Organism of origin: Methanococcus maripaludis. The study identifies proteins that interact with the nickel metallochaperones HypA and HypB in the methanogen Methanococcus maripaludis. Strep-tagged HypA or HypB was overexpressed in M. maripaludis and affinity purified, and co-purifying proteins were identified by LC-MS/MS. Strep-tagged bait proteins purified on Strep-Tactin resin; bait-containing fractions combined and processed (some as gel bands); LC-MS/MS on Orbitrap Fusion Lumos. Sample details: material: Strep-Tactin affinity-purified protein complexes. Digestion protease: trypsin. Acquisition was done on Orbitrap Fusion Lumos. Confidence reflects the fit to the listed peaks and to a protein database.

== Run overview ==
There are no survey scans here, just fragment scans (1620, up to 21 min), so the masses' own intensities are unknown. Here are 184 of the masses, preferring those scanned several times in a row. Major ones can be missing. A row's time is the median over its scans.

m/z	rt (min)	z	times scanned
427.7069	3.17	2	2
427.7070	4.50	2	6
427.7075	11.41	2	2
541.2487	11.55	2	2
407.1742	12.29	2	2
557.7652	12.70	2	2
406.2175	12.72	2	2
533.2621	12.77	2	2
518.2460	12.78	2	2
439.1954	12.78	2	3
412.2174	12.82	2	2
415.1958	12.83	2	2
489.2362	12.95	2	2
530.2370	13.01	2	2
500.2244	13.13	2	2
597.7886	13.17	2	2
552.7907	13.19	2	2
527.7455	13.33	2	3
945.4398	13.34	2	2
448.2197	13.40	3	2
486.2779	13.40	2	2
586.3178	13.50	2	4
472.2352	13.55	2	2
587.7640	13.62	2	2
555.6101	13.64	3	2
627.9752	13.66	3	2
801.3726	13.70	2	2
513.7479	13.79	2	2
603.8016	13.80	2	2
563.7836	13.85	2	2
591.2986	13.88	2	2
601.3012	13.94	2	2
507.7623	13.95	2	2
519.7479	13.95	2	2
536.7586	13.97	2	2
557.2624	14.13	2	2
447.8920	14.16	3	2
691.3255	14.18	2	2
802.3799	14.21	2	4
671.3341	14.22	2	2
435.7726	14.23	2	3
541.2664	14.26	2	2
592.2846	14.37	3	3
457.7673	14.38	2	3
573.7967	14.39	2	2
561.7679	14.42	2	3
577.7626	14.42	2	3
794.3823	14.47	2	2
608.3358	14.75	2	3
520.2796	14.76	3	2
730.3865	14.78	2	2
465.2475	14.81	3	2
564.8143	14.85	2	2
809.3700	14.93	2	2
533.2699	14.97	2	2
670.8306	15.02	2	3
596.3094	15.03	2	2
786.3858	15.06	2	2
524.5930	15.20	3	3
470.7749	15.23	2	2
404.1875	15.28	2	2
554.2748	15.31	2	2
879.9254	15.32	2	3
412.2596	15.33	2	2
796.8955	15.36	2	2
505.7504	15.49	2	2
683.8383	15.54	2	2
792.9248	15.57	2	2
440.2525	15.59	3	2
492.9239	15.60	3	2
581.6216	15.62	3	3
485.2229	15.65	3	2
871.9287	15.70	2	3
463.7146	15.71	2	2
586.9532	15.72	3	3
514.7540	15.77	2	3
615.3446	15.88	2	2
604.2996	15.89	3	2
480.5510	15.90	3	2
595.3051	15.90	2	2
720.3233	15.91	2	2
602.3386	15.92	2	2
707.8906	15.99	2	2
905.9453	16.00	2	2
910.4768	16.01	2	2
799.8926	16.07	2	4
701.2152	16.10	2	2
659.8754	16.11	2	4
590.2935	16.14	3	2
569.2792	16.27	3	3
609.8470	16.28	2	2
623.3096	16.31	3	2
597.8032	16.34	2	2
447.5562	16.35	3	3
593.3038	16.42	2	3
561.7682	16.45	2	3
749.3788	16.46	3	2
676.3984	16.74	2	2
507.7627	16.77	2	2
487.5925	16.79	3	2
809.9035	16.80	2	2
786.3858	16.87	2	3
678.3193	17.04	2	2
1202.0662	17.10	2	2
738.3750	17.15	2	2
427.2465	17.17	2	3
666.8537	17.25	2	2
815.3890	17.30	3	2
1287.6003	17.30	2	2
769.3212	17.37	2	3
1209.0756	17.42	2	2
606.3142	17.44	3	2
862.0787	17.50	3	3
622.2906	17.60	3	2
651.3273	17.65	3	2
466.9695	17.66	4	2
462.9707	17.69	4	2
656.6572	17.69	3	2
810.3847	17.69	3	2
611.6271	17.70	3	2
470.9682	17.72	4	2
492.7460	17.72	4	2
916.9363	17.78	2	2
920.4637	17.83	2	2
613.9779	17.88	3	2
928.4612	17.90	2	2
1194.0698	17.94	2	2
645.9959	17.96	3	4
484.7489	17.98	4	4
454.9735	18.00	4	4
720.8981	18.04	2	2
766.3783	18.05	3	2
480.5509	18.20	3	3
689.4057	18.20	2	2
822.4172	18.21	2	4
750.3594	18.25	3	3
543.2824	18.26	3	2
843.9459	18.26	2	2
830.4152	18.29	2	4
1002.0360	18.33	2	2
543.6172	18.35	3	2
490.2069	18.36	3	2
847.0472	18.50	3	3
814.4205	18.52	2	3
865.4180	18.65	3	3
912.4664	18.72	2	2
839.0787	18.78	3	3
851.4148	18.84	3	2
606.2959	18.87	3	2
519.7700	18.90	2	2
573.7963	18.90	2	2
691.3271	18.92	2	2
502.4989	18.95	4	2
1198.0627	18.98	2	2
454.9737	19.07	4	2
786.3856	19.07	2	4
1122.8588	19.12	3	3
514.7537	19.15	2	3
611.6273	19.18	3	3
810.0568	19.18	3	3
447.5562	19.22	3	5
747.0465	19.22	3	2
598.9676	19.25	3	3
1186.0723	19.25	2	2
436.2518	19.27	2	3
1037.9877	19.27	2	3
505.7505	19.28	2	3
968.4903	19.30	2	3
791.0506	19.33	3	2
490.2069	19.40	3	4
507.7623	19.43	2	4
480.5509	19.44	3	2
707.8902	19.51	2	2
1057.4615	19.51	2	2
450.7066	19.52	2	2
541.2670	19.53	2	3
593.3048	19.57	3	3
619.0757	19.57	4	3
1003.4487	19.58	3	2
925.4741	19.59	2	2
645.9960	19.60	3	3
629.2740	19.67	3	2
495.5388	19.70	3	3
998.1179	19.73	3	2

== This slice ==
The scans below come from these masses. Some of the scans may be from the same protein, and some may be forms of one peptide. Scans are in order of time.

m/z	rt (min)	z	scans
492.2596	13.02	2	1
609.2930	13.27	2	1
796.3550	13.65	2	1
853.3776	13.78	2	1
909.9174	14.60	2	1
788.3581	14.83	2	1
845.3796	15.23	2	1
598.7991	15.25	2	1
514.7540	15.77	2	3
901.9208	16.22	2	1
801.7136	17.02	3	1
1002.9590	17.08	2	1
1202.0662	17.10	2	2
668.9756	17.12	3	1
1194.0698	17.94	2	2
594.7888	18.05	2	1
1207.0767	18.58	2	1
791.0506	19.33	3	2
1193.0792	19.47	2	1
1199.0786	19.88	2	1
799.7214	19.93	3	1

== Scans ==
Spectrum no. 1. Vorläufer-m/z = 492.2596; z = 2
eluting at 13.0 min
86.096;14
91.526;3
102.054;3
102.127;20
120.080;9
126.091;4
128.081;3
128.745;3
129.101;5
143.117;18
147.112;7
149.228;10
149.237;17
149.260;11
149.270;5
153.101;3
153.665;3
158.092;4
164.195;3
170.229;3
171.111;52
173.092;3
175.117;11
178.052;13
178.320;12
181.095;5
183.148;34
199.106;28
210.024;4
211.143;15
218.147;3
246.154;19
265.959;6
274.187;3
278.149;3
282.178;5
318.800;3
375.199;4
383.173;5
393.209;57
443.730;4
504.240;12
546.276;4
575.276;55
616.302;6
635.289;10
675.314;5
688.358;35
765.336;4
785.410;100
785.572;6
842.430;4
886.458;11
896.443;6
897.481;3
Fragment assignments:
| m/z | ion |
|---|---|
| 175.117 | y1 +R |
| 246.154 | y2 +A |
| 375.199 | y3 +E |
| 504.240 | y4 +E |
| 575.276 | y5 +A |
| 688.358 | y6 +L |
| 785.410 | y7 +P |
| 393.209 | y7 2+ |
| 886.458 | y8 +T |
| 443.730 | y8 2+ |
| 199.106 | b2 +PT |
| 158.092 | y1-NH3 |
| 181.095 | b2-H2O |
| 278.149 | b3-H2O |
| 171.111 | a2 |
| 183.148 | PL-CO internal |
| 211.143 | PL internal |
| 282.178 | PLA internal |
| 86.096 | imm. L/I |
| 102.054 | imm. E |
First choice: PTPLAEEAR
Reliability: 99%
Protein: F420-non-reducing hydrogenase subunit alpha (vhuA, Q6LWL5)

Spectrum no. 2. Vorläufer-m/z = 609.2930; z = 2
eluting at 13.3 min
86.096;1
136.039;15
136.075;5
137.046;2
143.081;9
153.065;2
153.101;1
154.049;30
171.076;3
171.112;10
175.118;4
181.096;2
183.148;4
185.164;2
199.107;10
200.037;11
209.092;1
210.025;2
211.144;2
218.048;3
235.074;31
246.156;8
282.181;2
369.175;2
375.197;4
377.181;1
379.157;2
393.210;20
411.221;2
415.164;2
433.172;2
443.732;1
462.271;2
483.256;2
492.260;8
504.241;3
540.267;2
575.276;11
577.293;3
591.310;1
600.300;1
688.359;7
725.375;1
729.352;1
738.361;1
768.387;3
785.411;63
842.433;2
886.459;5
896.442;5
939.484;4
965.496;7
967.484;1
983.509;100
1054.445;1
Compared with scan 1, the neutral mass is about 234.07 Da heavier. Shared peaks include that scan's y3, y4, y5, y6, y7, y7 2+, y8 and y8 2+. Moved by the same mass: scan 1's b2 to 433.172 (b4 here).
Fragment assignments:
| m/z | ion |
|---|---|
| 175.118 | y1 +R |
| 246.156 | y2 +A |
| 375.197 | y3 +E |
| 504.241 | y4 +E |
| 575.276 | y5 +A |
| 688.359 | y6 +L |
| 785.411 | y7 +P |
| 393.210 | y7 2+ |
| 886.459 | y8 +T |
| 443.732 | y8 2+ |
| 983.509 | y9 +P |
| 492.260 | y9 2+ |
| 235.074 | b2 +SM(+15.99) |
| 433.172 | b4 +PT |
| 768.387 | y7-NH3 |
| 965.496 | y9-H2O |
| 483.256 | y9-H2O 2+ |
| 171.076 | b2-CH4SO |
| 369.175 | b4-CH4SO |
| 415.164 | b4-H2O |
| 577.293 | p-CH4SO 2+ |
| 171.112 | PT-CO internal |
| 181.096 | PT-H2O internal |
| 183.148 | PL-CO internal |
| 199.107 | PT internal |
| 211.144 | PL internal |
| 282.181 | PLA internal |
| 411.221 | PLAE internal |
| 540.267 | PLAEE internal |
| 86.096 | imm. L/I |
First choice: SM(+15.99)PTPLAEEAR
Reliability: 99%
Protein: F420-non-reducing hydrogenase subunit alpha (vhuA, Q6LWL5)

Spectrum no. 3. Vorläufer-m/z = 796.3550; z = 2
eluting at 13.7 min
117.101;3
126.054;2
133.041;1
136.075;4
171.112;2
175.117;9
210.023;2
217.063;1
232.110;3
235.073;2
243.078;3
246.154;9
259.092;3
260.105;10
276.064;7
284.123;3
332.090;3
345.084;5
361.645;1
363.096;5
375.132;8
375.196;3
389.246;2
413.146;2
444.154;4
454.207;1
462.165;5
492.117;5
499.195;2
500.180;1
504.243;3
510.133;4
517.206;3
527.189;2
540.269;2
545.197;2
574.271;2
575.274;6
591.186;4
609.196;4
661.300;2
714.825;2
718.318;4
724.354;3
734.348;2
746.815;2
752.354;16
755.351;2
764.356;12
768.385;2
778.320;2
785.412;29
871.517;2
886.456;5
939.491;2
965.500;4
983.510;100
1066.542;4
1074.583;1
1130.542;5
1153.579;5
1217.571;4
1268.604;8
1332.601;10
Compared with scan 2, the neutral mass is about 374.12 Da heavier. Recurring here: that scan's y1, y2, y3, y4, y5, y7, y8 and y9. Moved by the same mass: that scan's b2 to 609.196 (b5 here).
Fragment assignments:
| m/z | ion |
|---|---|
| 175.117 | y1 +R |
| 246.154 | y2 +A |
| 375.196 | y3 +E |
| 504.243 | y4 +E |
| 575.274 | y5 +A |
| 785.412 | y7 +PL |
| 886.456 | y8 +T |
| 983.510 | y9 +P |
| 1130.542 | y10 +M(+15.99) |
| 1217.571 | y11 +S |
| 1332.601 | y12 +D |
| 746.815 | y13 2+ +C(+57.02) |
| 260.105 | b2 +VC(+57.02) |
| 375.132 | b3 +D |
| 462.165 | b4 +S |
| 609.196 | b5 +M(+15.99) |
| 768.385 | y7-NH3 |
| 965.500 | y9-H2O |
| 1066.542 | y10-CH4SO |
| 1153.579 | y11-CH4SO |
| 1268.604 | y12-CH4SO |
| 714.825 | y13-CH4SO 2+ |
| 444.154 | b4-H2O |
| 545.197 | b5-CH4SO |
| 591.186 | b5-H2O |
| 232.110 | a2 |
| 764.356 | p-CH4SO 2+ |
| 217.063 | SM(+15.99)-H2O internal |
| 235.073 | SM(+15.99) internal |
| 259.092 | EE internal |
| 276.064 | C(+57.02)D internal |
| 345.084 | C(+57.02)DS-H2O internal |
| 363.096 | C(+57.02)DS internal |
| 133.041 | imm. C(cam) |
First choice: VC(+57.02)DSM(+15.99)PTPLAEEAR
Reliability: 99%
Protein: F420-non-reducing hydrogenase subunit alpha (vhuA, Q6LWL5)

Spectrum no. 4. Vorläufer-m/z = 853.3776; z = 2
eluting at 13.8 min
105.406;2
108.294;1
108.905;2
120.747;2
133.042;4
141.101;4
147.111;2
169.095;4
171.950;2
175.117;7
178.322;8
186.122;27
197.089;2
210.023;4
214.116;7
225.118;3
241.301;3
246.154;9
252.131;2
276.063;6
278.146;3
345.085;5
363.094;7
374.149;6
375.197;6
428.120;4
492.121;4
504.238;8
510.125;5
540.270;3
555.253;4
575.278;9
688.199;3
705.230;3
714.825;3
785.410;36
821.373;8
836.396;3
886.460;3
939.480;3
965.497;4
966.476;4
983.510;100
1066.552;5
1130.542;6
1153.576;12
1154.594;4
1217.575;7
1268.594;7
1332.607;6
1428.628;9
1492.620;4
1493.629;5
Compared with scan 3, the neutral mass is about 114.05 Da heavier. Shared peaks include that scan's y4, y5, y7, y8, y9, y10, y11 and y12. Moved by the same mass: scan 3's b2 to 374.149 (b3 here).
Fragment assignments:
| m/z | ion |
|---|---|
| 175.117 | y1 +R |
| 246.154 | y2 +A |
| 375.197 | y3 +E |
| 504.238 | y4 +E |
| 575.278 | y5 +A |
| 785.410 | y7 +PL |
| 886.460 | y8 +T |
| 983.510 | y9 +P |
| 1130.542 | y10 +M(+15.99) |
| 1217.575 | y11 +S |
| 1332.607 | y12 +D |
| 1492.620 | y13 +C(+57.02) |
| 214.116 | b2 +NV |
| 374.149 | b3 +C(+57.02) |
| 965.497 | y9-H2O |
| 966.476 | y9-NH3 |
| 1066.552 | y10-CH4SO |
| 1153.576 | y11-CH4SO |
| 1428.628 | y13-CH4SO |
| 197.089 | b2-NH3 |
| 705.230 | b6-H2O |
| 186.122 | a2 |
| 821.373 | p-CH4SO 2+ |
| 276.063 | C(+57.02)D internal |
| 345.085 | C(+57.02)DS-H2O internal |
| 363.094 | C(+57.02)DS internal |
| 510.125 | C(+57.02)DSM(+15.99) internal |
| 133.042 | imm. C(cam) |
| 1493.629 | y13 M+1 |
First choice: NVC(+57.02)DSM(+15.99)PTPLAEEAR
Reliability: 99%
Protein: F420-non-reducing hydrogenase subunit alpha (vhuA, Q6LWL5)

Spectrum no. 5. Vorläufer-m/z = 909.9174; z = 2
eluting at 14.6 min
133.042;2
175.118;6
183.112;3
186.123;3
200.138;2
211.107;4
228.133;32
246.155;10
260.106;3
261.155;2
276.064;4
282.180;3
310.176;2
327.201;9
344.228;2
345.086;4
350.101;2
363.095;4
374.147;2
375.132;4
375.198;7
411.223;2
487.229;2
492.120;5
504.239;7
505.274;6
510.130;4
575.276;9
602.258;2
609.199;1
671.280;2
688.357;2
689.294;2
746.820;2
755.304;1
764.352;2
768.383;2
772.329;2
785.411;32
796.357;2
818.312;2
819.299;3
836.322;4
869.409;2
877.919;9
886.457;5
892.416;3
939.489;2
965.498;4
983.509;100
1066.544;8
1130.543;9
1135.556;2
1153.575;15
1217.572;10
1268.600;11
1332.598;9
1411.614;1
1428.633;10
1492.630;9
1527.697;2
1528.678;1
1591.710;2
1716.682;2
Fragment assignments:
| m/z | ion |
|---|---|
| 175.118 | y1 +R |
| 246.155 | y2 +A |
| 375.198 | y3 +E |
| 504.239 | y4 +E |
| 575.276 | y5 +A |
| 688.357 | y6 +L |
| 785.411 | y7 +P |
| 886.457 | y8 +T |
| 983.509 | y9 +P |
| 1130.543 | y10 +M(+15.99) |
| 1217.572 | y11 +S |
| 1332.598 | y12 +D |
| 1492.630 | y13 +C(+57.02) |
| 746.820 | y13 2+ |
| 1591.710 | y14 +V |
| 796.357 | y14 2+ |
| 228.133 | b2 +LN |
| 327.201 | b3 +V |
| 487.229 | b4 +C(+57.02) |
| 602.258 | b5 +D |
| 689.294 | b6 +S |
| 836.322 | b7 +M(+15.99) |
| 768.383 | y7-NH3 |
| 965.498 | y9-H2O |
| 1066.544 | y10-CH4SO |
| 1153.575 | y11-CH4SO |
| 1268.600 | y12-CH4SO |
| 1428.633 | y13-CH4SO |
| 1527.697 | y14-CH4SO |
| 764.352 | y14-CH4SO 2+ |
| 211.107 | b2-NH3 |
| 310.176 | b3-NH3 |
| 671.280 | b6-H2O |
| 772.329 | b7-CH4SO |
| 818.312 | b7-H2O |
| 819.299 | b7-NH3 |
| 200.138 | a2 |
| 877.919 | p-CH4SO 2+ |
| 260.106 | VC(+57.02) internal |
| 276.064 | C(+57.02)D internal |
| 282.180 | PLA internal |
| 345.086 | C(+57.02)DS-H2O internal |
| 350.101 | DSM(+15.99) internal |
| 363.095 | C(+57.02)DS internal |
| 374.147 | NVC(+57.02) internal |
| 375.132 | VC(+57.02)D internal |
| 411.223 | PLAE internal |
| 510.130 | C(+57.02)DSM(+15.99) internal |
| 133.042 | imm. C(cam) |
First choice: LNVC(+57.02)DSM(+15.99)PTPLAEEAR
Reliability: 50%
Other candidates: INVC(+57.02)DSM(+15.99)PTPLAEEAR (50%)
Mass alone cannot separate the I and L versions.
Protein: F420-non-reducing hydrogenase subunit alpha (vhuA, Q6LWL5)

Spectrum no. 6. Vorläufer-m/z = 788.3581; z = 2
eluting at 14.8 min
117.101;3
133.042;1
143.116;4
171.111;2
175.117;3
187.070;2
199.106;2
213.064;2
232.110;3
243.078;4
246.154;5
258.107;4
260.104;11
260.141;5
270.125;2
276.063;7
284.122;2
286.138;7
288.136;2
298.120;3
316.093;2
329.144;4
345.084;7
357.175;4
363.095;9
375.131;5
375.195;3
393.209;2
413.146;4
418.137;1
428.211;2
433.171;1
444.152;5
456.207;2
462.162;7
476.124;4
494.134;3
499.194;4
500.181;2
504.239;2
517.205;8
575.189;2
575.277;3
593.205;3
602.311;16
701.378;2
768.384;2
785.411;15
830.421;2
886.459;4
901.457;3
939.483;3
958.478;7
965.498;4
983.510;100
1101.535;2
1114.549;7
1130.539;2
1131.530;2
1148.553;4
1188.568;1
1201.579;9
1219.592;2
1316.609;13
Against scan 3, the neutral mass is about 15.99 Da lighter. The peaks in common include that scan's y1, y2, y3, y4, y5, y7, y8 and y9. Moved by the same mass: that scan's b5 to 593.205, y10 to 1114.549, y11 to 1201.579, y12 to 1316.609.
Fragment assignments:
| m/z | ion |
|---|---|
| 175.117 | y1 +R |
| 246.154 | y2 +A |
| 375.195 | y3 +E |
| 504.239 | y4 +E |
| 575.277 | y5 +A |
| 785.411 | y7 +PL |
| 393.209 | y7 2+ |
| 886.459 | y8 +T |
| 983.510 | y9 +P |
| 1114.549 | y10 +M |
| 1201.579 | y11 +S |
| 1316.609 | y12 +D |
| 260.104 | b2 +VC(+57.02) |
| 375.131 | b3 +D |
| 462.162 | b4 +S |
| 593.205 | b5 +M |
| 768.384 | y7-NH3 |
| 965.498 | y9-H2O |
| 444.152 | b4-H2O |
| 575.189 | b5-H2O |
| 232.110 | a2 |
| 171.111 | PT-CO internal |
| 199.106 | PT internal |
| 276.063 | C(+57.02)D internal |
| 345.084 | C(+57.02)DS-H2O internal |
| 363.095 | C(+57.02)DS internal |
| 494.134 | C(+57.02)DSM internal |
| 133.042 | imm. C(cam) |
First choice: VC(+57.02)DSMPTPLAEEAR
Reliability: 99%
Protein: F420-non-reducing hydrogenase subunit alpha (vhuA, Q6LWL5)

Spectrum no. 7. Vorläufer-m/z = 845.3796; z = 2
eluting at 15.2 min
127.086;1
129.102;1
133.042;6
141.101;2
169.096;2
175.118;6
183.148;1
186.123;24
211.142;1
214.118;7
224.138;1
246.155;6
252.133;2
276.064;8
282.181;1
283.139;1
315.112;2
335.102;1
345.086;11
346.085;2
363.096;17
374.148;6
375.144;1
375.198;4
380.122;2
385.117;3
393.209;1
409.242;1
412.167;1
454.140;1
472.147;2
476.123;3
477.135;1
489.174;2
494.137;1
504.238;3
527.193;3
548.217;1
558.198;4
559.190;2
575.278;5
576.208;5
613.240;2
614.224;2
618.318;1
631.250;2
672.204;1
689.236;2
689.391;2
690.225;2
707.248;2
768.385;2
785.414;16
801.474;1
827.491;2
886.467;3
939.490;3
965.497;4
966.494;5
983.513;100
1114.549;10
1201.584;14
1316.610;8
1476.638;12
Compared with scan 4, the neutral mass is about 16.00 Da lighter. Shared peaks include that scan's y1, y2, y3, y4, y5, y7, y8 and y9. Shifted by that mass: scan 4's y10 to 1114.549, y11 to 1201.584, y12 to 1316.610, y13 to 1476.638.
Fragment assignments:
| m/z | ion |
|---|---|
| 175.118 | y1 +R |
| 246.155 | y2 +A |
| 375.198 | y3 +E |
| 504.238 | y4 +E |
| 575.278 | y5 +A |
| 785.414 | y7 +PL |
| 393.209 | y7 2+ |
| 886.467 | y8 +T |
| 983.513 | y9 +P |
| 1114.549 | y10 +M |
| 1201.584 | y11 +S |
| 1316.610 | y12 +D |
| 1476.638 | y13 +C(+57.02) |
| 214.118 | b2 +NV |
| 374.148 | b3 +C(+57.02) |
| 489.174 | b4 +D |
| 576.208 | b5 +S |
| 707.248 | b6 +M |
| 768.385 | y7-NH3 |
| 965.497 | y9-H2O |
| 966.494 | y9-NH3 |
| 472.147 | b4-NH3 |
| 558.198 | b5-H2O |
| 689.236 | b6-H2O |
| 690.225 | b6-NH3 |
| 186.123 | a2 |
| 183.148 | PL-CO internal |
| 211.142 | PL internal |
| 276.064 | C(+57.02)D internal |
| 282.181 | PLA internal |
| 345.086 | C(+57.02)DS-H2O internal |
| 363.096 | C(+57.02)DS internal |
| 409.242 | PTPL internal |
| 494.137 | C(+57.02)DSM internal |
| 133.042 | imm. C(cam) |
First choice: NVC(+57.02)DSMPTPLAEEAR
Reliability: 99%
Protein: F420-non-reducing hydrogenase subunit alpha (vhuA, Q6LWL5)

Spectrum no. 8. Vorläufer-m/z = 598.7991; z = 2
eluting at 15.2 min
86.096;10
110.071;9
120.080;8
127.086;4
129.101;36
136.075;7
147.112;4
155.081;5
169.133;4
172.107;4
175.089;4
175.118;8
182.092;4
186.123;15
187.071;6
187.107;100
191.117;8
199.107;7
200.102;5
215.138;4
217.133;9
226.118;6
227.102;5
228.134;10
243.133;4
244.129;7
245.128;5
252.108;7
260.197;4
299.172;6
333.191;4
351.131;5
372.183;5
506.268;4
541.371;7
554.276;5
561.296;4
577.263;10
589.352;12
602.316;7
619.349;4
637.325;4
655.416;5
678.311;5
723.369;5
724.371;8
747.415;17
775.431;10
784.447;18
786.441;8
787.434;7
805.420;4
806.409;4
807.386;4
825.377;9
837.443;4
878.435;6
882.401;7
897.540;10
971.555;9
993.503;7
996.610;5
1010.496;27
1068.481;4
Fragment assignments:
| m/z | ion |
|---|---|
| 187.107 | y2 +PA |
| 806.409 | y8 |
| 244.129 | b2 +KD |
| 577.263 | b5 +FAD |
| 678.311 | b6 +T |
| 825.377 | b7 +F |
| 882.401 | b8 +G |
| 1010.496 | b9 +K |
| 554.276 | b10 2+ +P |
| 226.118 | b2-H2O |
| 227.102 | b2-NH3 |
| 333.191 | FGK internal |
| 120.080 | imm. F |
First choice: KDFADTFGKPA
Reliability: 99%
Protein: F420-non-reducing hydrogenase subunit alpha (vhuA, Q6LWL5)

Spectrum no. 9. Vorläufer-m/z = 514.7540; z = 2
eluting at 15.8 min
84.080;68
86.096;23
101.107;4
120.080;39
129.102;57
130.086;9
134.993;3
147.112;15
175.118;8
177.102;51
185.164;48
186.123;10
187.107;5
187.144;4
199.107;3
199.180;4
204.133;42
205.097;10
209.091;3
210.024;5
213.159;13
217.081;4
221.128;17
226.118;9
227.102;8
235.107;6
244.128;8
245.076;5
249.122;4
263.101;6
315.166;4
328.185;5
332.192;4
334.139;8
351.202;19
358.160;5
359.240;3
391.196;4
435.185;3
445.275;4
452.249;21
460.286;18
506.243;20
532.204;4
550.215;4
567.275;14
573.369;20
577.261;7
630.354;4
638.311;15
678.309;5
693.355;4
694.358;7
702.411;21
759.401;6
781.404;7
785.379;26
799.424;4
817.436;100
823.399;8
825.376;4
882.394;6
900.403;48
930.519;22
Relative to scan 8, this peptide measures about 168.09 Da lighter. The peaks in common include that scan's b2, b5, b6, b7 and b8. Moved by the same mass: that scan's y8 to 638.311 (y6 here).
Fragment assignments:
| m/z | ion |
|---|---|
| 147.112 | y1 +K |
| 204.133 | y2 +G |
| 351.202 | y3 +F |
| 452.249 | y4 +T |
| 567.275 | y5 +D |
| 638.311 | y6 +A |
| 785.379 | y7 +F |
| 900.403 | y8 +D |
| 244.128 | b2 +KD |
| 391.196 | b3 +F |
| 577.261 | b5 +AD |
| 678.309 | b6 +T |
| 825.376 | b7 +F |
| 882.394 | b8 +G |
| 129.102 | y1-H2O |
| 130.086 | y1-NH3 |
| 186.123 | y2-H2O |
| 187.107 | y2-NH3 |
| 226.118 | b2-H2O |
| 227.102 | b2-NH3 |
| 101.107 | a1 |
| 506.243 | p-NH3 2+ |
| 334.139 | DFA internal |
| 435.185 | FADT internal |
| 84.080 | imm. K-NH3 |
| 120.080 | imm. F |
First choice: KDFADTFGK
Reliability: 99%
Protein: F420-non-reducing hydrogenase subunit alpha (vhuA, Q6LWL5)

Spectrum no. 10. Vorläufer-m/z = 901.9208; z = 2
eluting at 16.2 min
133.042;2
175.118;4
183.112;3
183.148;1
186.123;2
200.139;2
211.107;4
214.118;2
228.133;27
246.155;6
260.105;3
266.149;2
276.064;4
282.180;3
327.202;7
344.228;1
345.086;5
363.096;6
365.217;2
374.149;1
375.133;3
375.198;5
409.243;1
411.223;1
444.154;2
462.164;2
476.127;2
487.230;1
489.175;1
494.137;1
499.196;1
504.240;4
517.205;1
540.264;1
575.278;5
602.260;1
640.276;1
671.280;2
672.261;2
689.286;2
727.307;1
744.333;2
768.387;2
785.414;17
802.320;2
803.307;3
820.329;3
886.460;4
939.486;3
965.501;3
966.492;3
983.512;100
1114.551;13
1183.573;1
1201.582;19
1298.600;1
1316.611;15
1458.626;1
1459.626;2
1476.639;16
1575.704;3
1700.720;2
Fragment assignments:
| m/z | ion |
|---|---|
| 175.118 | y1 +R |
| 246.155 | y2 +A |
| 375.198 | y3 +E |
| 504.240 | y4 +E |
| 575.278 | y5 +A |
| 785.414 | y7 +PL |
| 886.460 | y8 +T |
| 983.512 | y9 +P |
| 1114.551 | y10 +M |
| 1201.582 | y11 +S |
| 1316.611 | y12 +D |
| 1476.639 | y13 +C(+57.02) |
| 1575.704 | y14 +V |
| 228.133 | b2 +LN |
| 327.202 | b3 +V |
| 487.230 | b4 +C(+57.02) |
| 602.260 | b5 +D |
| 689.286 | b6 +S |
| 820.329 | b7 +M |
| 768.387 | y7-NH3 |
| 965.501 | y9-H2O |
| 966.492 | y9-NH3 |
| 1183.573 | y11-H2O |
| 1298.600 | y12-H2O |
| 1458.626 | y13-H2O |
| 1459.626 | y13-NH3 |
| 211.107 | b2-NH3 |
| 671.280 | b6-H2O |
| 672.261 | b6-NH3 |
| 802.320 | b7-H2O |
| 803.307 | b7-NH3 |
| 200.139 | a2 |
| 186.123 | NV-CO internal |
| 214.118 | NV internal |
| 260.105 | VC(+57.02) internal |
| 276.064 | C(+57.02)D internal |
| 282.180 | PLA internal |
| 345.086 | C(+57.02)DS-H2O internal |
| 363.096 | C(+57.02)DS internal |
| 374.149 | NVC(+57.02) internal |
| 375.133 | VC(+57.02)D internal |
| 409.243 | PTPL internal |
| 411.223 | PLAE internal |
| 462.164 | VC(+57.02)DS internal |
| 489.175 | NVC(+57.02)D internal |
| 494.137 | C(+57.02)DSM internal |
| 540.264 | PLAEE internal |
| 133.042 | imm. C(cam) |
First choice: LNVC(+57.02)DSMPTPLAEEAR
Reliability: 50%
Other candidates: INVC(+57.02)DSMPTPLAEEAR (50%)
Mass alone cannot separate the I and L versions.
Protein: F420-non-reducing hydrogenase subunit alpha (vhuA, Q6LWL5)

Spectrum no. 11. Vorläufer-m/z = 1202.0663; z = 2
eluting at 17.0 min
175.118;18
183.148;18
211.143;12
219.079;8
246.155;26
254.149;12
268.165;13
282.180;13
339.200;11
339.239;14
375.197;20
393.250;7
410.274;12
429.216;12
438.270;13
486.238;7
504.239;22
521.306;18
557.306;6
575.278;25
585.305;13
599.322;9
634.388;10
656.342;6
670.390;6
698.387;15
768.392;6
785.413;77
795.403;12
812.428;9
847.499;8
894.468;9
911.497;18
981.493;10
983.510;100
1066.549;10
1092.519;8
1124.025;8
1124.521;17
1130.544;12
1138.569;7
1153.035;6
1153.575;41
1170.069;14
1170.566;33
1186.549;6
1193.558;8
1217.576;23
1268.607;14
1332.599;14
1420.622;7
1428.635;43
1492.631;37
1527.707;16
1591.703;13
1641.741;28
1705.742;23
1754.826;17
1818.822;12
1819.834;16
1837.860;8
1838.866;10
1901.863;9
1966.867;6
Against scan 4, the neutral mass is about 697.38 Da heavier. Recurring here: that scan's y4, y5, y7, y9, y10, y11, y12 and y13. Moved by the same mass: that scan's b2 to 911.497 (b9 here).
Fragment assignments:
| m/z | ion |
|---|---|
| 175.118 | y1 +R |
| 246.155 | y2 +A |
| 375.197 | y3 +E |
| 504.239 | y4 +E |
| 575.278 | y5 +A |
| 785.413 | y7 +PL |
| 983.510 | y9 +PT |
| 1130.544 | y10 +M(+15.99) |
| 1217.576 | y11 +S |
| 1332.599 | y12 +D |
| 1492.631 | y13 +C(+57.02) |
| 1591.703 | y14 +V |
| 1705.742 | y15 +N |
| 1818.822 | y16 +L |
| 1124.025 | y20 2+ |
| 254.149 | b3 +VGP |
| 438.270 | b5 +LA |
| 585.305 | b6 +M(+15.99) |
| 698.387 | b7 +L |
| 812.428 | b8 +N |
| 911.497 | b9 +V |
| 1186.549 | b11 +C(+57.02)D |
| 1420.622 | b13 +SM(+15.99) |
| 768.392 | y7-NH3 |
| 1066.549 | y10-CH4SO |
| 1153.575 | y11-CH4SO |
| 1268.607 | y12-CH4SO |
| 1428.635 | y13-CH4SO |
| 1527.707 | y14-CH4SO |
| 1641.741 | y15-CH4SO |
| 1754.826 | y16-CH4SO |
| 1901.863 | y17-CH4SO |
| 521.306 | b6-CH4SO |
| 634.388 | b7-CH4SO |
| 795.403 | b8-NH3 |
| 847.499 | b9-CH4SO |
| 894.468 | b9-NH3 |
| 410.274 | a5 |
| 557.306 | a6 |
| 670.390 | a7 |
| 1170.069 | p-CH4SO 2+ |
| 1193.558 | p-NH3 2+ |
| 183.148 | PL-CO internal |
| 211.143 | PL internal |
| 219.079 | AM(+15.99) internal |
| 268.165 | GPL internal |
| 282.180 | PLA internal |
| 339.200 | GPLA internal |
| 429.216 | PLAM(+15.99) internal |
| 656.342 | PLAM(+15.99)LN internal |
| 1124.521 | y20 2+ M+1 |
| 1170.566 | p-CH4SO 2+ M+1 |
| 1819.834 | y16 M+1 |
First choice: VGPLAM(+15.99)LNVC(+57.02)DSM(+15.99)PTPLAEEAR
Reliability: 99%
Protein: F420-non-reducing hydrogenase subunit alpha (vhuA, Q6LWL5)

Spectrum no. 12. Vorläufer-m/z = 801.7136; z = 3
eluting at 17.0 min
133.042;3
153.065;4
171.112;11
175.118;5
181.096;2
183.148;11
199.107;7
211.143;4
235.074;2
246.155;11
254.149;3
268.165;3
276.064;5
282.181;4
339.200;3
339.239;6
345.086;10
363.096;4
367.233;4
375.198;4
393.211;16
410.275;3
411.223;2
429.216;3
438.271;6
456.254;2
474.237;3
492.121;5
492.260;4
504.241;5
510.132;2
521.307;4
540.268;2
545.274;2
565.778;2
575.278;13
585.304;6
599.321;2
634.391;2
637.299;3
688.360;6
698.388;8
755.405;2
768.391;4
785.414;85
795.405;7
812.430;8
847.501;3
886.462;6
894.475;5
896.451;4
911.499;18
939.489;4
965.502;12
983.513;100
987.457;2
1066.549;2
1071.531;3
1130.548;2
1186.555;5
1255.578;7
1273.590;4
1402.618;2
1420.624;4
The same neutral mass as scan 11, at another charge and at about the same time. The peaks in common include scan 11's y1, y2, y3, y4, y5, y7, y9 and y10.
Fragment assignments:
| m/z | ion |
|---|---|
| 175.118 | y1 +R |
| 246.155 | y2 +A |
| 375.198 | y3 +E |
| 504.241 | y4 +E |
| 575.278 | y5 +A |
| 688.360 | y6 +L |
| 785.414 | y7 +P |
| 393.211 | y7 2+ |
| 886.462 | y8 +T |
| 983.513 | y9 +P |
| 492.260 | y9 2+ |
| 1130.548 | y10 +M(+15.99) |
| 565.778 | y10 2+ |
| 254.149 | b3 +VGP |
| 367.233 | b4 +L |
| 438.271 | b5 +A |
| 585.304 | b6 +M(+15.99) |
| 698.388 | b7 +L |
| 812.430 | b8 +N |
| 911.499 | b9 +V |
| 1071.531 | b10 +C(+57.02) |
| 1186.555 | b11 +D |
| 1273.590 | b12 +S |
| 1420.624 | b13 +M(+15.99) |
| 768.391 | y7-NH3 |
| 965.502 | y9-H2O |
| 1066.549 | y10-CH4SO |
| 521.307 | b6-CH4SO |
| 634.391 | b7-CH4SO |
| 795.405 | b8-NH3 |
| 847.501 | b9-CH4SO |
| 894.475 | b9-NH3 |
| 1255.578 | b12-H2O |
| 1402.618 | b13-H2O |
| 339.239 | a4 |
| 410.275 | a5 |
| 171.112 | PT-CO internal |
| 181.096 | PT-H2O internal |
| 183.148 | PL-CO internal |
| 199.107 | PT internal |
| 211.143 | PL internal |
| 235.074 | SM(+15.99) internal |
| 268.165 | GPL internal |
| 276.064 | C(+57.02)D internal |
| 282.181 | PLA internal |
| 339.200 | GPLA internal |
| 345.086 | C(+57.02)DS-H2O internal |
| 363.096 | C(+57.02)DS internal |
| 411.223 | PLAE internal |
| 429.216 | PLAM(+15.99) internal |
| 474.237 | M(+15.99)LNV internal |
| 510.132 | C(+57.02)DSM(+15.99) internal |
| 540.268 | PLAEE internal |
| 133.042 | imm. C(cam) |
First choice: VGPLAM(+15.99)LNVC(+57.02)DSM(+15.99)PTPLAEEAR
Reliability: 99%
Protein: F420-non-reducing hydrogenase subunit alpha (vhuA, Q6LWL5)

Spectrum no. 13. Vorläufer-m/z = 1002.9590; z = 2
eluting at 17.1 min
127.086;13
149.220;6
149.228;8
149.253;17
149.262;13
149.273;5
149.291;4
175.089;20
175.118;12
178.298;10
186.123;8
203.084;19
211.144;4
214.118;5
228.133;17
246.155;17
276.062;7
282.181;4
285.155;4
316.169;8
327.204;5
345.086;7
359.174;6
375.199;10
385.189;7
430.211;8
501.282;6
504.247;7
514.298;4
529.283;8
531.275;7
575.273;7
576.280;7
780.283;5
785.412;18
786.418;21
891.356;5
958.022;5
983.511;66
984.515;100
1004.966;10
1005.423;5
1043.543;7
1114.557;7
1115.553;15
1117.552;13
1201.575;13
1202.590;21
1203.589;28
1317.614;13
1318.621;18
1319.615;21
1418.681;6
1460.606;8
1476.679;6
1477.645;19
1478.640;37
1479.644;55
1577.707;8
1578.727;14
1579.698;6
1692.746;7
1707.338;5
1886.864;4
Against scan 7, the neutral mass is about 315.16 Da heavier. Recurring here: that scan's y2, y3, y4, y5, y7, y9, y10 and y11. Moved by the same mass: scan 7's b2 to 529.283 (b5 here), b5 to 891.356 (b8 here).
Fragment assignments:
| m/z | ion |
|---|---|
| 175.118 | y1 +R |
| 246.155 | y2 +A |
| 375.199 | y3 +E |
| 504.247 | y4 +E |
| 575.273 | y5 +A |
| 785.412 | y7 +PL |
| 983.511 | y9 +PT |
| 1114.557 | y10 +M |
| 1201.575 | y11 +S |
| 203.084 | b2 +AM |
| 316.169 | b3 +L |
| 430.211 | b4 +N |
| 529.283 | b5 +V |
| 891.356 | b8 +C(+57.02)DS |
| 175.089 | a2 |
| 501.282 | a5 |
| 282.181 | PLA internal |
| 327.204 | LNV internal |
| 359.174 | MLN internal |
First choice: AMLNVC(+57.02)DSMPTPLAEEAR
Reliability: 99%
Protein: F420-non-reducing hydrogenase subunit alpha (vhuA, Q6LWL5)

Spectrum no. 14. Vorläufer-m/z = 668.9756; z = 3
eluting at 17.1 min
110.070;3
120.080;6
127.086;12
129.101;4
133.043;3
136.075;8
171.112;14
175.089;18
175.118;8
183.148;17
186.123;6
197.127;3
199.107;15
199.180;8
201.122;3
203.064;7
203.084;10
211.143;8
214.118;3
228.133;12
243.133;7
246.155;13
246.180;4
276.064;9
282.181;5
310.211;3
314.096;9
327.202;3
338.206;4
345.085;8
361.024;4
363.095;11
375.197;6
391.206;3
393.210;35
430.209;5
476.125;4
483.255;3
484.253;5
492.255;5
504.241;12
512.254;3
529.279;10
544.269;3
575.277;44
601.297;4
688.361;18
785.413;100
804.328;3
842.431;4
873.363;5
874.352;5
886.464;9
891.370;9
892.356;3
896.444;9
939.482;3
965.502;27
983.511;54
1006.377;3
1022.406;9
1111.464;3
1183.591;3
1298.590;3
Same neutral mass as scan 13, at another charge and at about the same time. Recurring here: scan 13's b8, y1, y2, y3, y4, y5, y7 and y9.
Fragment assignments:
| m/z | ion |
|---|---|
| 175.118 | y1 +R |
| 246.155 | y2 +A |
| 375.197 | y3 +E |
| 504.241 | y4 +E |
| 575.277 | y5 +A |
| 688.361 | y6 +L |
| 785.413 | y7 +P |
| 393.210 | y7 2+ |
| 886.464 | y8 +T |
| 983.511 | y9 +P |
| 492.255 | y9 2+ |
| 601.297 | y11 2+ +SM |
| 203.084 | b2 +AM |
| 430.209 | b4 +LN |
| 529.279 | b5 +V |
| 804.328 | b7 +C(+57.02)D |
| 891.370 | b8 +S |
| 1022.406 | b9 +M |
| 965.502 | y9-H2O |
| 483.255 | y9-H2O 2+ |
| 1298.590 | y12-H2O |
| 512.254 | b5-NH3 |
| 873.363 | b8-H2O |
| 874.352 | b8-NH3 |
| 175.089 | a2 |
| 171.112 | PT-CO internal |
| 183.148 | PL-CO internal |
| 186.123 | NV-CO internal |
| 199.107 | PT internal |
| 203.064 | DS internal |
| 211.143 | PL internal |
| 214.118 | NV internal |
| 228.133 | LN internal |
| 276.064 | C(+57.02)D internal |
| 282.181 | PLA internal |
| 327.202 | LNV internal |
| 345.085 | C(+57.02)DS-H2O internal |
| 363.095 | C(+57.02)DS internal |
| 133.043 | imm. C(cam) |
First choice: AMLNVC(+57.02)DSMPTPLAEEAR
Reliability: 99%
Protein: F420-non-reducing hydrogenase subunit alpha (vhuA, Q6LWL5)

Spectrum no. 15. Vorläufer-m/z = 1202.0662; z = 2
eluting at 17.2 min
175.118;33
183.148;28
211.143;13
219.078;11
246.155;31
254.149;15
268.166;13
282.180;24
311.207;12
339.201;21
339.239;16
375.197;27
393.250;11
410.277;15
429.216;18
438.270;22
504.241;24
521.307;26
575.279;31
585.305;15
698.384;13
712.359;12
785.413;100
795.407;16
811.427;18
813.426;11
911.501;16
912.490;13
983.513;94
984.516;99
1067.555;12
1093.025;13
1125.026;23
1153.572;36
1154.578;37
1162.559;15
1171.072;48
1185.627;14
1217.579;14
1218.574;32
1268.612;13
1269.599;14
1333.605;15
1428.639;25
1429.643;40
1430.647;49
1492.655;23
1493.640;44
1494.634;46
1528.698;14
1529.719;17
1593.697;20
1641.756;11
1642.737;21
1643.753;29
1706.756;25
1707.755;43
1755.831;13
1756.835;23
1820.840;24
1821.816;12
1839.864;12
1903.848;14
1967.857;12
Same precursor as scan 11 and at about the same time. Shared peaks include that scan's y2, y3, y4, y5, y7, y9, y11 and y13.
Fragment assignments:
| m/z | ion |
|---|---|
| 175.118 | y1 +R |
| 246.155 | y2 +A |
| 375.197 | y3 +E |
| 504.241 | y4 +E |
| 575.279 | y5 +A |
| 785.413 | y7 +PL |
| 983.513 | y9 +PT |
| 1217.579 | y11 +SM(+15.99) |
| 1492.655 | y13 +C(+57.02)D |
| 254.149 | b3 +VGP |
| 438.270 | b5 +LA |
| 585.305 | b6 +M(+15.99) |
| 698.384 | b7 +L |
| 911.501 | b9 +NV |
| 1268.612 | y12-CH4SO |
| 1428.639 | y13-CH4SO |
| 1641.756 | y15-CH4SO |
| 521.307 | b6-CH4SO |
| 795.407 | b8-NH3 |
| 410.277 | a5 |
| 268.166 | GPL internal |
| 282.180 | PLA internal |
| 339.201 | GPLA internal |
| 429.216 | PLAM(+15.99) internal |
| 984.516 | y9 M+1 |
| 1429.643 | y13-CH4SO M+1 |
| 1430.647 | y13-CH4SO M+2 |
First choice: VGPLAM(+15.99)LNVC(+57.02)DSM(+15.99)PTPLAEEAR
Reliability: 99%
Protein: F420-non-reducing hydrogenase subunit alpha (vhuA, Q6LWL5)

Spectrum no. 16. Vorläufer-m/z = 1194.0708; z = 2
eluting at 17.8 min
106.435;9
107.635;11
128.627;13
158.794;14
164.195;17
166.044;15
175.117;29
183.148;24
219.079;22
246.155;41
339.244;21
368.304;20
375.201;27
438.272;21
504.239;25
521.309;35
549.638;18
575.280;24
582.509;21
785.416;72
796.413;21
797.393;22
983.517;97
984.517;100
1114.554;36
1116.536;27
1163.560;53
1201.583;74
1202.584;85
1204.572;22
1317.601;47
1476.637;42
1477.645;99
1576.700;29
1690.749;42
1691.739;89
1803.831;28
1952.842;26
Compared with scan 15, the neutral mass is about 15.99 Da lighter. Recurring here: that scan's b5, y1, y2, y3, y4, y5, y7 and y9. Shifted by that mass: scan 15's y11 to 1201.583, y13 to 1476.637.
Fragment assignments:
| m/z | ion |
|---|---|
| 175.117 | y1 +R |
| 246.155 | y2 +A |
| 375.201 | y3 +E |
| 504.239 | y4 +E |
| 575.280 | y5 +A |
| 785.416 | y7 +PL |
| 983.517 | y9 +PT |
| 1114.554 | y10 +M |
| 1201.583 | y11 +S |
| 1476.637 | y13 +C(+57.02)D |
| 438.272 | b5 |
| 521.309 | b6-CH4SO |
| 984.517 | y9 M+1 |
| 1202.584 | y11 M+1 |
First choice: VGPLAM(+15.99)LNVC(+57.02)DSMPTPLAEEAR
Reliability: 99%
Protein: F420-non-reducing hydrogenase subunit alpha (vhuA, Q6LWL5)

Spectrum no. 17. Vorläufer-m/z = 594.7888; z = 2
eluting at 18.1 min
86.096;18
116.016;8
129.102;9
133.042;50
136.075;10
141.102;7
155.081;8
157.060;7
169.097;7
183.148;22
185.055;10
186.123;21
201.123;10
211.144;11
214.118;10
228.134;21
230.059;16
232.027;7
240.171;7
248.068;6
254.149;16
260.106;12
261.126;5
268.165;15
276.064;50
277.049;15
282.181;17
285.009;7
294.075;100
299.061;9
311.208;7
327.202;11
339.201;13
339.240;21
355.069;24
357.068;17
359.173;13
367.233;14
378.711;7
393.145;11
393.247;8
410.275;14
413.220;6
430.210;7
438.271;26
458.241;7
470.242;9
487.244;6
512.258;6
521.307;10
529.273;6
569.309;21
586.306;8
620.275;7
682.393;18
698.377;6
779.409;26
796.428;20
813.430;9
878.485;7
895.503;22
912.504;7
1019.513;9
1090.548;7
Against scan 12, the neutral mass is about 1214.56 Da lighter. Shared peaks include scan 12's b3, b4 and b5.
Fragment assignments:
| m/z | ion |
|---|---|
| 294.075 | y2 +C(+57.02)D |
| 393.145 | y3 +V |
| 620.275 | y5 +LN |
| 254.149 | b3 +VGP |
| 367.233 | b4 +L |
| 438.271 | b5 +A |
| 569.309 | b6 +M |
| 682.393 | b7 +L |
| 796.428 | b8 +N |
| 895.503 | b9 +V |
| 276.064 | y2-H2O |
| 779.409 | b8-NH3 |
| 878.485 | b9-NH3 |
| 129.102 | a2 |
| 339.240 | a4 |
| 410.275 | a5 |
| 268.165 | GPL internal |
| 282.181 | PLA internal |
| 327.202 | LNV internal |
| 339.201 | GPLA internal |
| 359.173 | MLN internal |
| 413.220 | PLAM internal |
| 430.210 | AMLN internal |
| 458.241 | MLNV internal |
| 86.096 | imm. L/I |
| 133.042 | imm. C(cam) |
First choice: VGPLAMLNVC(+57.02)D
Reliability: 99%
Protein: F420-non-reducing hydrogenase subunit alpha (vhuA, Q6LWL5)

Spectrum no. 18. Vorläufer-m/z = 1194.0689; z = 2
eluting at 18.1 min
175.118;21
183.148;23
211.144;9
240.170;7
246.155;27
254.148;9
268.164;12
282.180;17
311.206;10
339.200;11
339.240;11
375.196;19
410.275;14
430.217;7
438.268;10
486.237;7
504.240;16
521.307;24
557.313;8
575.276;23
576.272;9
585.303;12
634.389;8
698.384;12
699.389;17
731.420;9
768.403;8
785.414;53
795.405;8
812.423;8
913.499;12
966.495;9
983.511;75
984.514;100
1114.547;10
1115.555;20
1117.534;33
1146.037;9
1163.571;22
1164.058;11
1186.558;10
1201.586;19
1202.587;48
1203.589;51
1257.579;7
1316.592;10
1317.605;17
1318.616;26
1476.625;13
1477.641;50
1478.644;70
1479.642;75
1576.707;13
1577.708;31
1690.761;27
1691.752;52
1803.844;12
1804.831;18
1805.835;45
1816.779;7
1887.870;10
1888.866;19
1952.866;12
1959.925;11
The same precursor as scan 16 and at about the same time. Recurring here: scan 16's y3, y4, y5, y7, y9, y10, y11 and y13.
Fragment assignments:
| m/z | ion |
|---|---|
| 175.118 | y1 +R |
| 246.155 | y2 +A |
| 375.196 | y3 +E |
| 504.240 | y4 +E |
| 575.276 | y5 +A |
| 785.414 | y7 +PL |
| 983.511 | y9 +PT |
| 1114.547 | y10 +M |
| 1201.586 | y11 +S |
| 1316.592 | y12 +D |
| 1476.625 | y13 +C(+57.02) |
| 254.148 | b3 +VGP |
| 438.268 | b5 +LA |
| 585.303 | b6 +M(+15.99) |
| 698.384 | b7 +L |
| 812.423 | b8 +N |
| 1186.558 | b11 +VC(+57.02)D |
| 966.495 | y9-NH3 |
| 521.307 | b6-CH4SO |
| 634.389 | b7-CH4SO |
| 795.405 | b8-NH3 |
| 410.275 | a5 |
| 268.164 | GPL internal |
| 282.180 | PLA internal |
| 339.200 | GPLA internal |
First choice: VGPLAM(+15.99)LNVC(+57.02)DSMPTPLAEEAR
Reliability: 99%
Protein: F420-non-reducing hydrogenase subunit alpha (vhuA, Q6LWL5)

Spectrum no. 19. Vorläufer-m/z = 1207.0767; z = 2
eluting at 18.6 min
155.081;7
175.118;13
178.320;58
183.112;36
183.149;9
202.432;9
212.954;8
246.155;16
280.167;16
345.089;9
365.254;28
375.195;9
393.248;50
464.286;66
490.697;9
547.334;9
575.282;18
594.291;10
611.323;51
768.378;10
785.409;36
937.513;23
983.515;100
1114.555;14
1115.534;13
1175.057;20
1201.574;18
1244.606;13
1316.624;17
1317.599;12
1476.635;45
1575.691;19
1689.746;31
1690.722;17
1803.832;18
Compared with scan 12, the neutral mass is about 10.02 Da heavier. Shared peaks include that scan's y1, y2, y3, y5, y7 and y9.
Fragment assignments:
| m/z | ion |
|---|---|
| 175.118 | y1 +R |
| 246.155 | y2 +A |
| 375.195 | y3 +E |
| 575.282 | y5 +AE |
| 785.409 | y7 +PL |
| 983.515 | y9 +PT |
| 1114.555 | y10 +M |
| 1201.574 | y11 +S |
| 1316.624 | y12 +D |
| 1476.635 | y13 +C(+57.02) |
| 1575.691 | y14 +V |
| 1689.746 | y15 +N |
| 183.112 | b2 +(+26.02)-VG |
| 280.167 | b3 +P |
| 393.248 | b4 +L |
| 464.286 | b5 +A |
| 611.323 | b6 +M(+15.99) |
| 937.513 | b9 +LNV |
| 768.378 | y7-NH3 |
| 365.254 | a4 |
| 155.081 | GP internal |
First choice: (+26.02)-VGPLAM(+15.99)LNVC(+57.02)DSMPTPLAEEAR
Reliability: 90%
Protein: F420-non-reducing hydrogenase subunit alpha (vhuA, Q6LWL5)

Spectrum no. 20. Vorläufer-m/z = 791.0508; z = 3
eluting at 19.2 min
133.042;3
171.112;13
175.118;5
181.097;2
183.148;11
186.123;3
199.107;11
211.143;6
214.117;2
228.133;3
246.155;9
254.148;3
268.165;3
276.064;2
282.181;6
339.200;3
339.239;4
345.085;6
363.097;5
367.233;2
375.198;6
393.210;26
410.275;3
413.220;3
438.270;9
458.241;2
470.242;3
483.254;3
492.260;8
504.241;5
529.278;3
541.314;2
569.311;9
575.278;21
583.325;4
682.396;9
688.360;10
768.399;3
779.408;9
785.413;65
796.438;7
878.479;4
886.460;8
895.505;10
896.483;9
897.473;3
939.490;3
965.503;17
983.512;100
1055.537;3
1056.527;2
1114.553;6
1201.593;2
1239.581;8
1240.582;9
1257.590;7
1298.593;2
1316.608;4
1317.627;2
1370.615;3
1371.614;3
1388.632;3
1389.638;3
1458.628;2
Against scan 18, the neutral mass is about 15.99 Da lighter. Recurring here: that scan's y3, y4, y5, y7, y9, y10, y11 and y12. Moved by the same mass: that scan's b6 to 569.311, b7 to 682.396, b8 to 796.438.
Fragment assignments:
| m/z | ion |
|---|---|
| 175.118 | y1 +R |
| 246.155 | y2 +A |
| 375.198 | y3 +E |
| 504.241 | y4 +E |
| 575.278 | y5 +A |
| 688.360 | y6 +L |
| 785.413 | y7 +P |
| 393.210 | y7 2+ |
| 886.460 | y8 +T |
| 983.512 | y9 +P |
| 492.260 | y9 2+ |
| 1114.553 | y10 +M |
| 1201.593 | y11 +S |
| 1316.608 | y12 +D |
| 254.148 | b3 +VGP |
| 367.233 | b4 +L |
| 438.270 | b5 +A |
| 569.311 | b6 +M |
| 682.396 | b7 +L |
| 796.438 | b8 +N |
| 895.505 | b9 +V |
| 1055.537 | b10 +C(+57.02) |
| 1257.590 | b12 +DS |
| 1388.632 | b13 +M |
| 965.503 | y9-H2O |
| 483.254 | y9-H2O 2+ |
| 1298.593 | y12-H2O |
| 1458.628 | y13-H2O |
| 779.408 | b8-NH3 |
| 878.479 | b9-NH3 |
| 1239.581 | b12-H2O |
| 1370.615 | b13-H2O |
| 1371.614 | b13-NH3 |
| 339.239 | a4 |
| 410.275 | a5 |
| 541.314 | a6 |
| 171.112 | PT-CO internal |
| 181.097 | PT-H2O internal |
| 183.148 | PL-CO internal |
| 186.123 | NV-CO internal |
| 199.107 | PT internal |
| 211.143 | PL internal |
| 214.117 | NV internal |
| 228.133 | LN internal |
| 268.165 | GPL internal |
| 276.064 | C(+57.02)D internal |
| 282.181 | PLA internal |
| 339.200 | GPLA internal |
| 345.085 | C(+57.02)DS-H2O internal |
| 363.097 | C(+57.02)DS internal |
| 413.220 | PLAM internal |
| 458.241 | MLNV internal |
| 133.042 | imm. C(cam) |
| 1240.582 | b12-H2O M+1 |
| 1389.638 | b13 M+1 |
First choice: VGPLAMLNVC(+57.02)DSMPTPLAEEAR
Reliability: 99%
Protein: F420-non-reducing hydrogenase subunit alpha (vhuA, Q6LWL5)

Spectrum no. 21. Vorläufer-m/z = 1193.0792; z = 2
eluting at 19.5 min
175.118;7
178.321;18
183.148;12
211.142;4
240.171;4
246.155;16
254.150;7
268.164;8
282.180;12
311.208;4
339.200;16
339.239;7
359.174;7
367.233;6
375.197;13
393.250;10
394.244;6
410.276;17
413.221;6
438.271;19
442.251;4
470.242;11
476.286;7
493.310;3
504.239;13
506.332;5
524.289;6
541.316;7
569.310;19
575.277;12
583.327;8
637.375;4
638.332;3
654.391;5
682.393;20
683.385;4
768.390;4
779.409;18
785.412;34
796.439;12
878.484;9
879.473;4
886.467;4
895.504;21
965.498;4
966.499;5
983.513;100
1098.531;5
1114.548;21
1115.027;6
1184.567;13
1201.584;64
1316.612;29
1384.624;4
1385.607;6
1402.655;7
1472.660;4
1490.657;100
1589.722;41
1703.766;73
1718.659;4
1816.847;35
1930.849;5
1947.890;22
Against scan 20, the neutral mass is about 14.01 Da heavier. Recurring here: that scan's y4, y5, y7, y8, y9, y10, y11 and y12. Moved by the same mass: that scan's b13 to 1402.655.
Fragment assignments:
| m/z | ion |
|---|---|
| 175.118 | y1 +R |
| 246.155 | y2 +A |
| 375.197 | y3 +E |
| 504.239 | y4 +E |
| 575.277 | y5 +A |
| 785.412 | y7 +PL |
| 886.467 | y8 +T |
| 983.513 | y9 +P |
| 1114.548 | y10 +M |
| 1201.584 | y11 +S |
| 1316.612 | y12 +D |
| 1490.657 | y13 +C(+71.04) |
| 1589.722 | y14 +V |
| 1703.766 | y15 +N |
| 1816.847 | y16 +L |
| 1947.890 | y17 +M |
| 1115.027 | y20 2+ +PLA |
| 254.150 | b3 +VGP |
| 367.233 | b4 +L |
| 438.271 | b5 +A |
| 569.310 | b6 +M |
| 682.393 | b7 +L |
| 796.439 | b8 +N |
| 895.504 | b9 +V |
| 1184.567 | b11 +C(+71.04)D |
| 1402.655 | b13 +SM |
| 768.390 | y7-NH3 |
| 965.498 | y9-H2O |
| 1930.849 | y17-NH3 |
| 779.409 | b8-NH3 |
| 878.484 | b9-NH3 |
| 339.239 | a4 |
| 410.276 | a5 |
| 541.316 | a6 |
| 183.148 | PL-CO internal |
| 211.142 | PL internal |
| 268.164 | GPL internal |
| 282.180 | PLA internal |
| 339.200 | GPLA internal |
| 359.174 | MLN internal |
| 413.221 | PLAM internal |
| 966.499 | y9-H2O M+1 |
First choice: VGPLAMLNVC(+71.04)DSMPTPLAEEAR
Reliability: 90%
Protein: F420-non-reducing hydrogenase subunit alpha (vhuA, Q6LWL5)

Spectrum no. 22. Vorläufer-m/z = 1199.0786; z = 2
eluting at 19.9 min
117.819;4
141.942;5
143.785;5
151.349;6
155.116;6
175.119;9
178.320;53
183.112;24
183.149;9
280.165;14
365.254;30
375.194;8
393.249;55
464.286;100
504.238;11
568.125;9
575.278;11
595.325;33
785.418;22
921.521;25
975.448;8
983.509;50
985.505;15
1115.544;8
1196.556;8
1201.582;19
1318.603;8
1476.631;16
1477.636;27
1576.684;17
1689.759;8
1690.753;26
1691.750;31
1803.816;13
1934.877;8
Compared with scan 19, the neutral mass is about 16.00 Da lighter. The peaks in common include that scan's y1, y3, y5, y7, y9, y11, y13 and y15. Moved by the same mass: that scan's b6 to 595.325, b9 to 921.521.
Fragment assignments:
| m/z | ion |
|---|---|
| 175.119 | y1 +R |
| 375.194 | y3 +EA |
| 504.238 | y4 +E |
| 575.278 | y5 +A |
| 785.418 | y7 +PL |
| 983.509 | y9 +PT |
| 1201.582 | y11 +SM |
| 1476.631 | y13 +C(+57.02)D |
| 1689.759 | y15 +NV |
| 183.112 | b2 +(+26.02)-VG |
| 280.165 | b3 +P |
| 393.249 | b4 +L |
| 464.286 | b5 +A |
| 595.325 | b6 +M |
| 921.521 | b9 +LNV |
| 155.116 | a2 |
| 365.254 | a4 |
| 1477.636 | y13 M+1 |
First choice: (+26.02)-VGPLAMLNVC(+57.02)DSMPTPLAEEAR
Reliability: 90%
Protein: F420-non-reducing hydrogenase subunit alpha (vhuA, Q6LWL5)

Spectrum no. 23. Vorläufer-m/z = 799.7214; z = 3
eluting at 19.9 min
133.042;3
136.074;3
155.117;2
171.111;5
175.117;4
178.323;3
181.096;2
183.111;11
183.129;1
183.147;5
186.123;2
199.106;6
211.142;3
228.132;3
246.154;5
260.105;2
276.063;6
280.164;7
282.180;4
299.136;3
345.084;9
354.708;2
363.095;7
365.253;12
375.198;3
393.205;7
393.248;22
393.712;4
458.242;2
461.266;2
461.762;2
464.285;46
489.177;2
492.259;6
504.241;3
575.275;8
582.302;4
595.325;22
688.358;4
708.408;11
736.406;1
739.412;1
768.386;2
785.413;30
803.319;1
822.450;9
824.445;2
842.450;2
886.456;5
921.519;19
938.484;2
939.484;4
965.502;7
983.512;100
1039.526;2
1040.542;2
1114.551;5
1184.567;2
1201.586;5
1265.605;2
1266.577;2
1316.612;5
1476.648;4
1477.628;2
The same neutral mass as scan 22, in a different charge state and at about the same time. Shared peaks include that scan's y1, y3, y4, y5, y7, y9, y11 and y13.
Fragment assignments:
| m/z | ion |
|---|---|
| 175.117 | y1 +R |
| 246.154 | y2 +A |
| 375.198 | y3 +E |
| 504.241 | y4 +E |
| 575.275 | y5 +A |
| 688.358 | y6 +L |
| 785.413 | y7 +P |
| 393.205 | y7 2+ |
| 886.456 | y8 +T |
| 983.512 | y9 +P |
| 492.259 | y9 2+ |
| 1114.551 | y10 +M |
| 1201.586 | y11 +S |
| 1316.612 | y12 +D |
| 1476.648 | y13 +C(+57.02) |
| 183.111 | b2 +(+26.02)-VG |
| 280.164 | b3 +P |
| 393.248 | b4 +L |
| 464.285 | b5 +A |
| 595.325 | b6 +M |
| 708.408 | b7 +L |
| 822.450 | b8 +N |
| 921.519 | b9 +V |
| 768.386 | y7-NH3 |
| 965.502 | y9-H2O |
| 1184.567 | y11-NH3 |
| 1265.605 | b12-H2O |
| 1266.577 | b12-NH3 |
| 155.117 | a2 |
| 365.253 | a4 |
| 171.111 | PT-CO internal |
| 181.096 | PT-H2O internal |
| 183.147 | PL-CO internal |
| 199.106 | PT internal |
| 211.142 | PL internal |
| 228.132 | LN internal |
| 260.105 | VC(+57.02) internal |
| 276.063 | C(+57.02)D internal |
| 282.180 | PLA internal |
| 345.084 | C(+57.02)DS-H2O internal |
| 363.095 | C(+57.02)DS internal |
| 458.242 | MLNV internal |
| 489.177 | NVC(+57.02)D internal |
| 133.042 | imm. C(cam) |
First choice: (+26.02)-VGPLAMLNVC(+57.02)DSMPTPLAEEAR
Reliability: 90%
Protein: F420-non-reducing hydrogenase subunit alpha (vhuA, Q6LWL5)

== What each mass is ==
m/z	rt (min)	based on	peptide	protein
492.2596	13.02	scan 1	PTPLAEEAR	vhuA
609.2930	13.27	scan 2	SM(+15.99)PTPLAEEAR	vhuA
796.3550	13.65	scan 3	VC(+57.02)DSM(+15.99)PTPLAEEAR	vhuA
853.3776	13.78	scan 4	NVC(+57.02)DSM(+15.99)PTPLAEEAR	vhuA
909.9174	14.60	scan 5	LNVC(+57.02)DSM(+15.99)PTPLAEEAR (I or L uncertain)	vhuA
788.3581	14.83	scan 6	VC(+57.02)DSMPTPLAEEAR	vhuA
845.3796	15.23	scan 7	NVC(+57.02)DSMPTPLAEEAR	vhuA
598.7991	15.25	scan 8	KDFADTFGKPA	vhuA
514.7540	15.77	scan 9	KDFADTFGK	vhuA
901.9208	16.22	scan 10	LNVC(+57.02)DSMPTPLAEEAR (I or L uncertain)	vhuA
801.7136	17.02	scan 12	VGPLAM(+15.99)LNVC(+57.02)DSM(+15.99)PTPLAEEAR	vhuA
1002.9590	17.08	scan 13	AMLNVC(+57.02)DSMPTPLAEEAR	vhuA
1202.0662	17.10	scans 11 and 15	VGPLAM(+15.99)LNVC(+57.02)DSM(+15.99)PTPLAEEAR	vhuA
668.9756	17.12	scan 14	AMLNVC(+57.02)DSMPTPLAEEAR	vhuA
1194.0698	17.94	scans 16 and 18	VGPLAM(+15.99)LNVC(+57.02)DSMPTPLAEEAR	vhuA
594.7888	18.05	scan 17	VGPLAMLNVC(+57.02)D	vhuA
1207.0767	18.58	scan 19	(+26.02)-VGPLAM(+15.99)LNVC(+57.02)DSMPTPLAEEAR	vhuA
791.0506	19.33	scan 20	VGPLAMLNVC(+57.02)DSMPTPLAEEAR	vhuA
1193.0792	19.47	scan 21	VGPLAMLNVC(+71.04)DSMPTPLAEEAR	vhuA
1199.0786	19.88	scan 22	(+26.02)-VGPLAMLNVC(+57.02)DSMPTPLAEEAR	vhuA
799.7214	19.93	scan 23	(+26.02)-VGPLAMLNVC(+57.02)DSMPTPLAEEAR	vhuA

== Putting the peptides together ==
- Scans 1, 2, 3, 4, 5, 6, 7, 8, 9, 10, 11, 12, 13, 14, 15, 16, 17, 18, 19, 20, 21, 22 and 23: 10 peptides of F420-non-reducing hydrogenase subunit alpha (vhuA, Q6LWL5). These scans cover residues 288-320 of its 418 residues.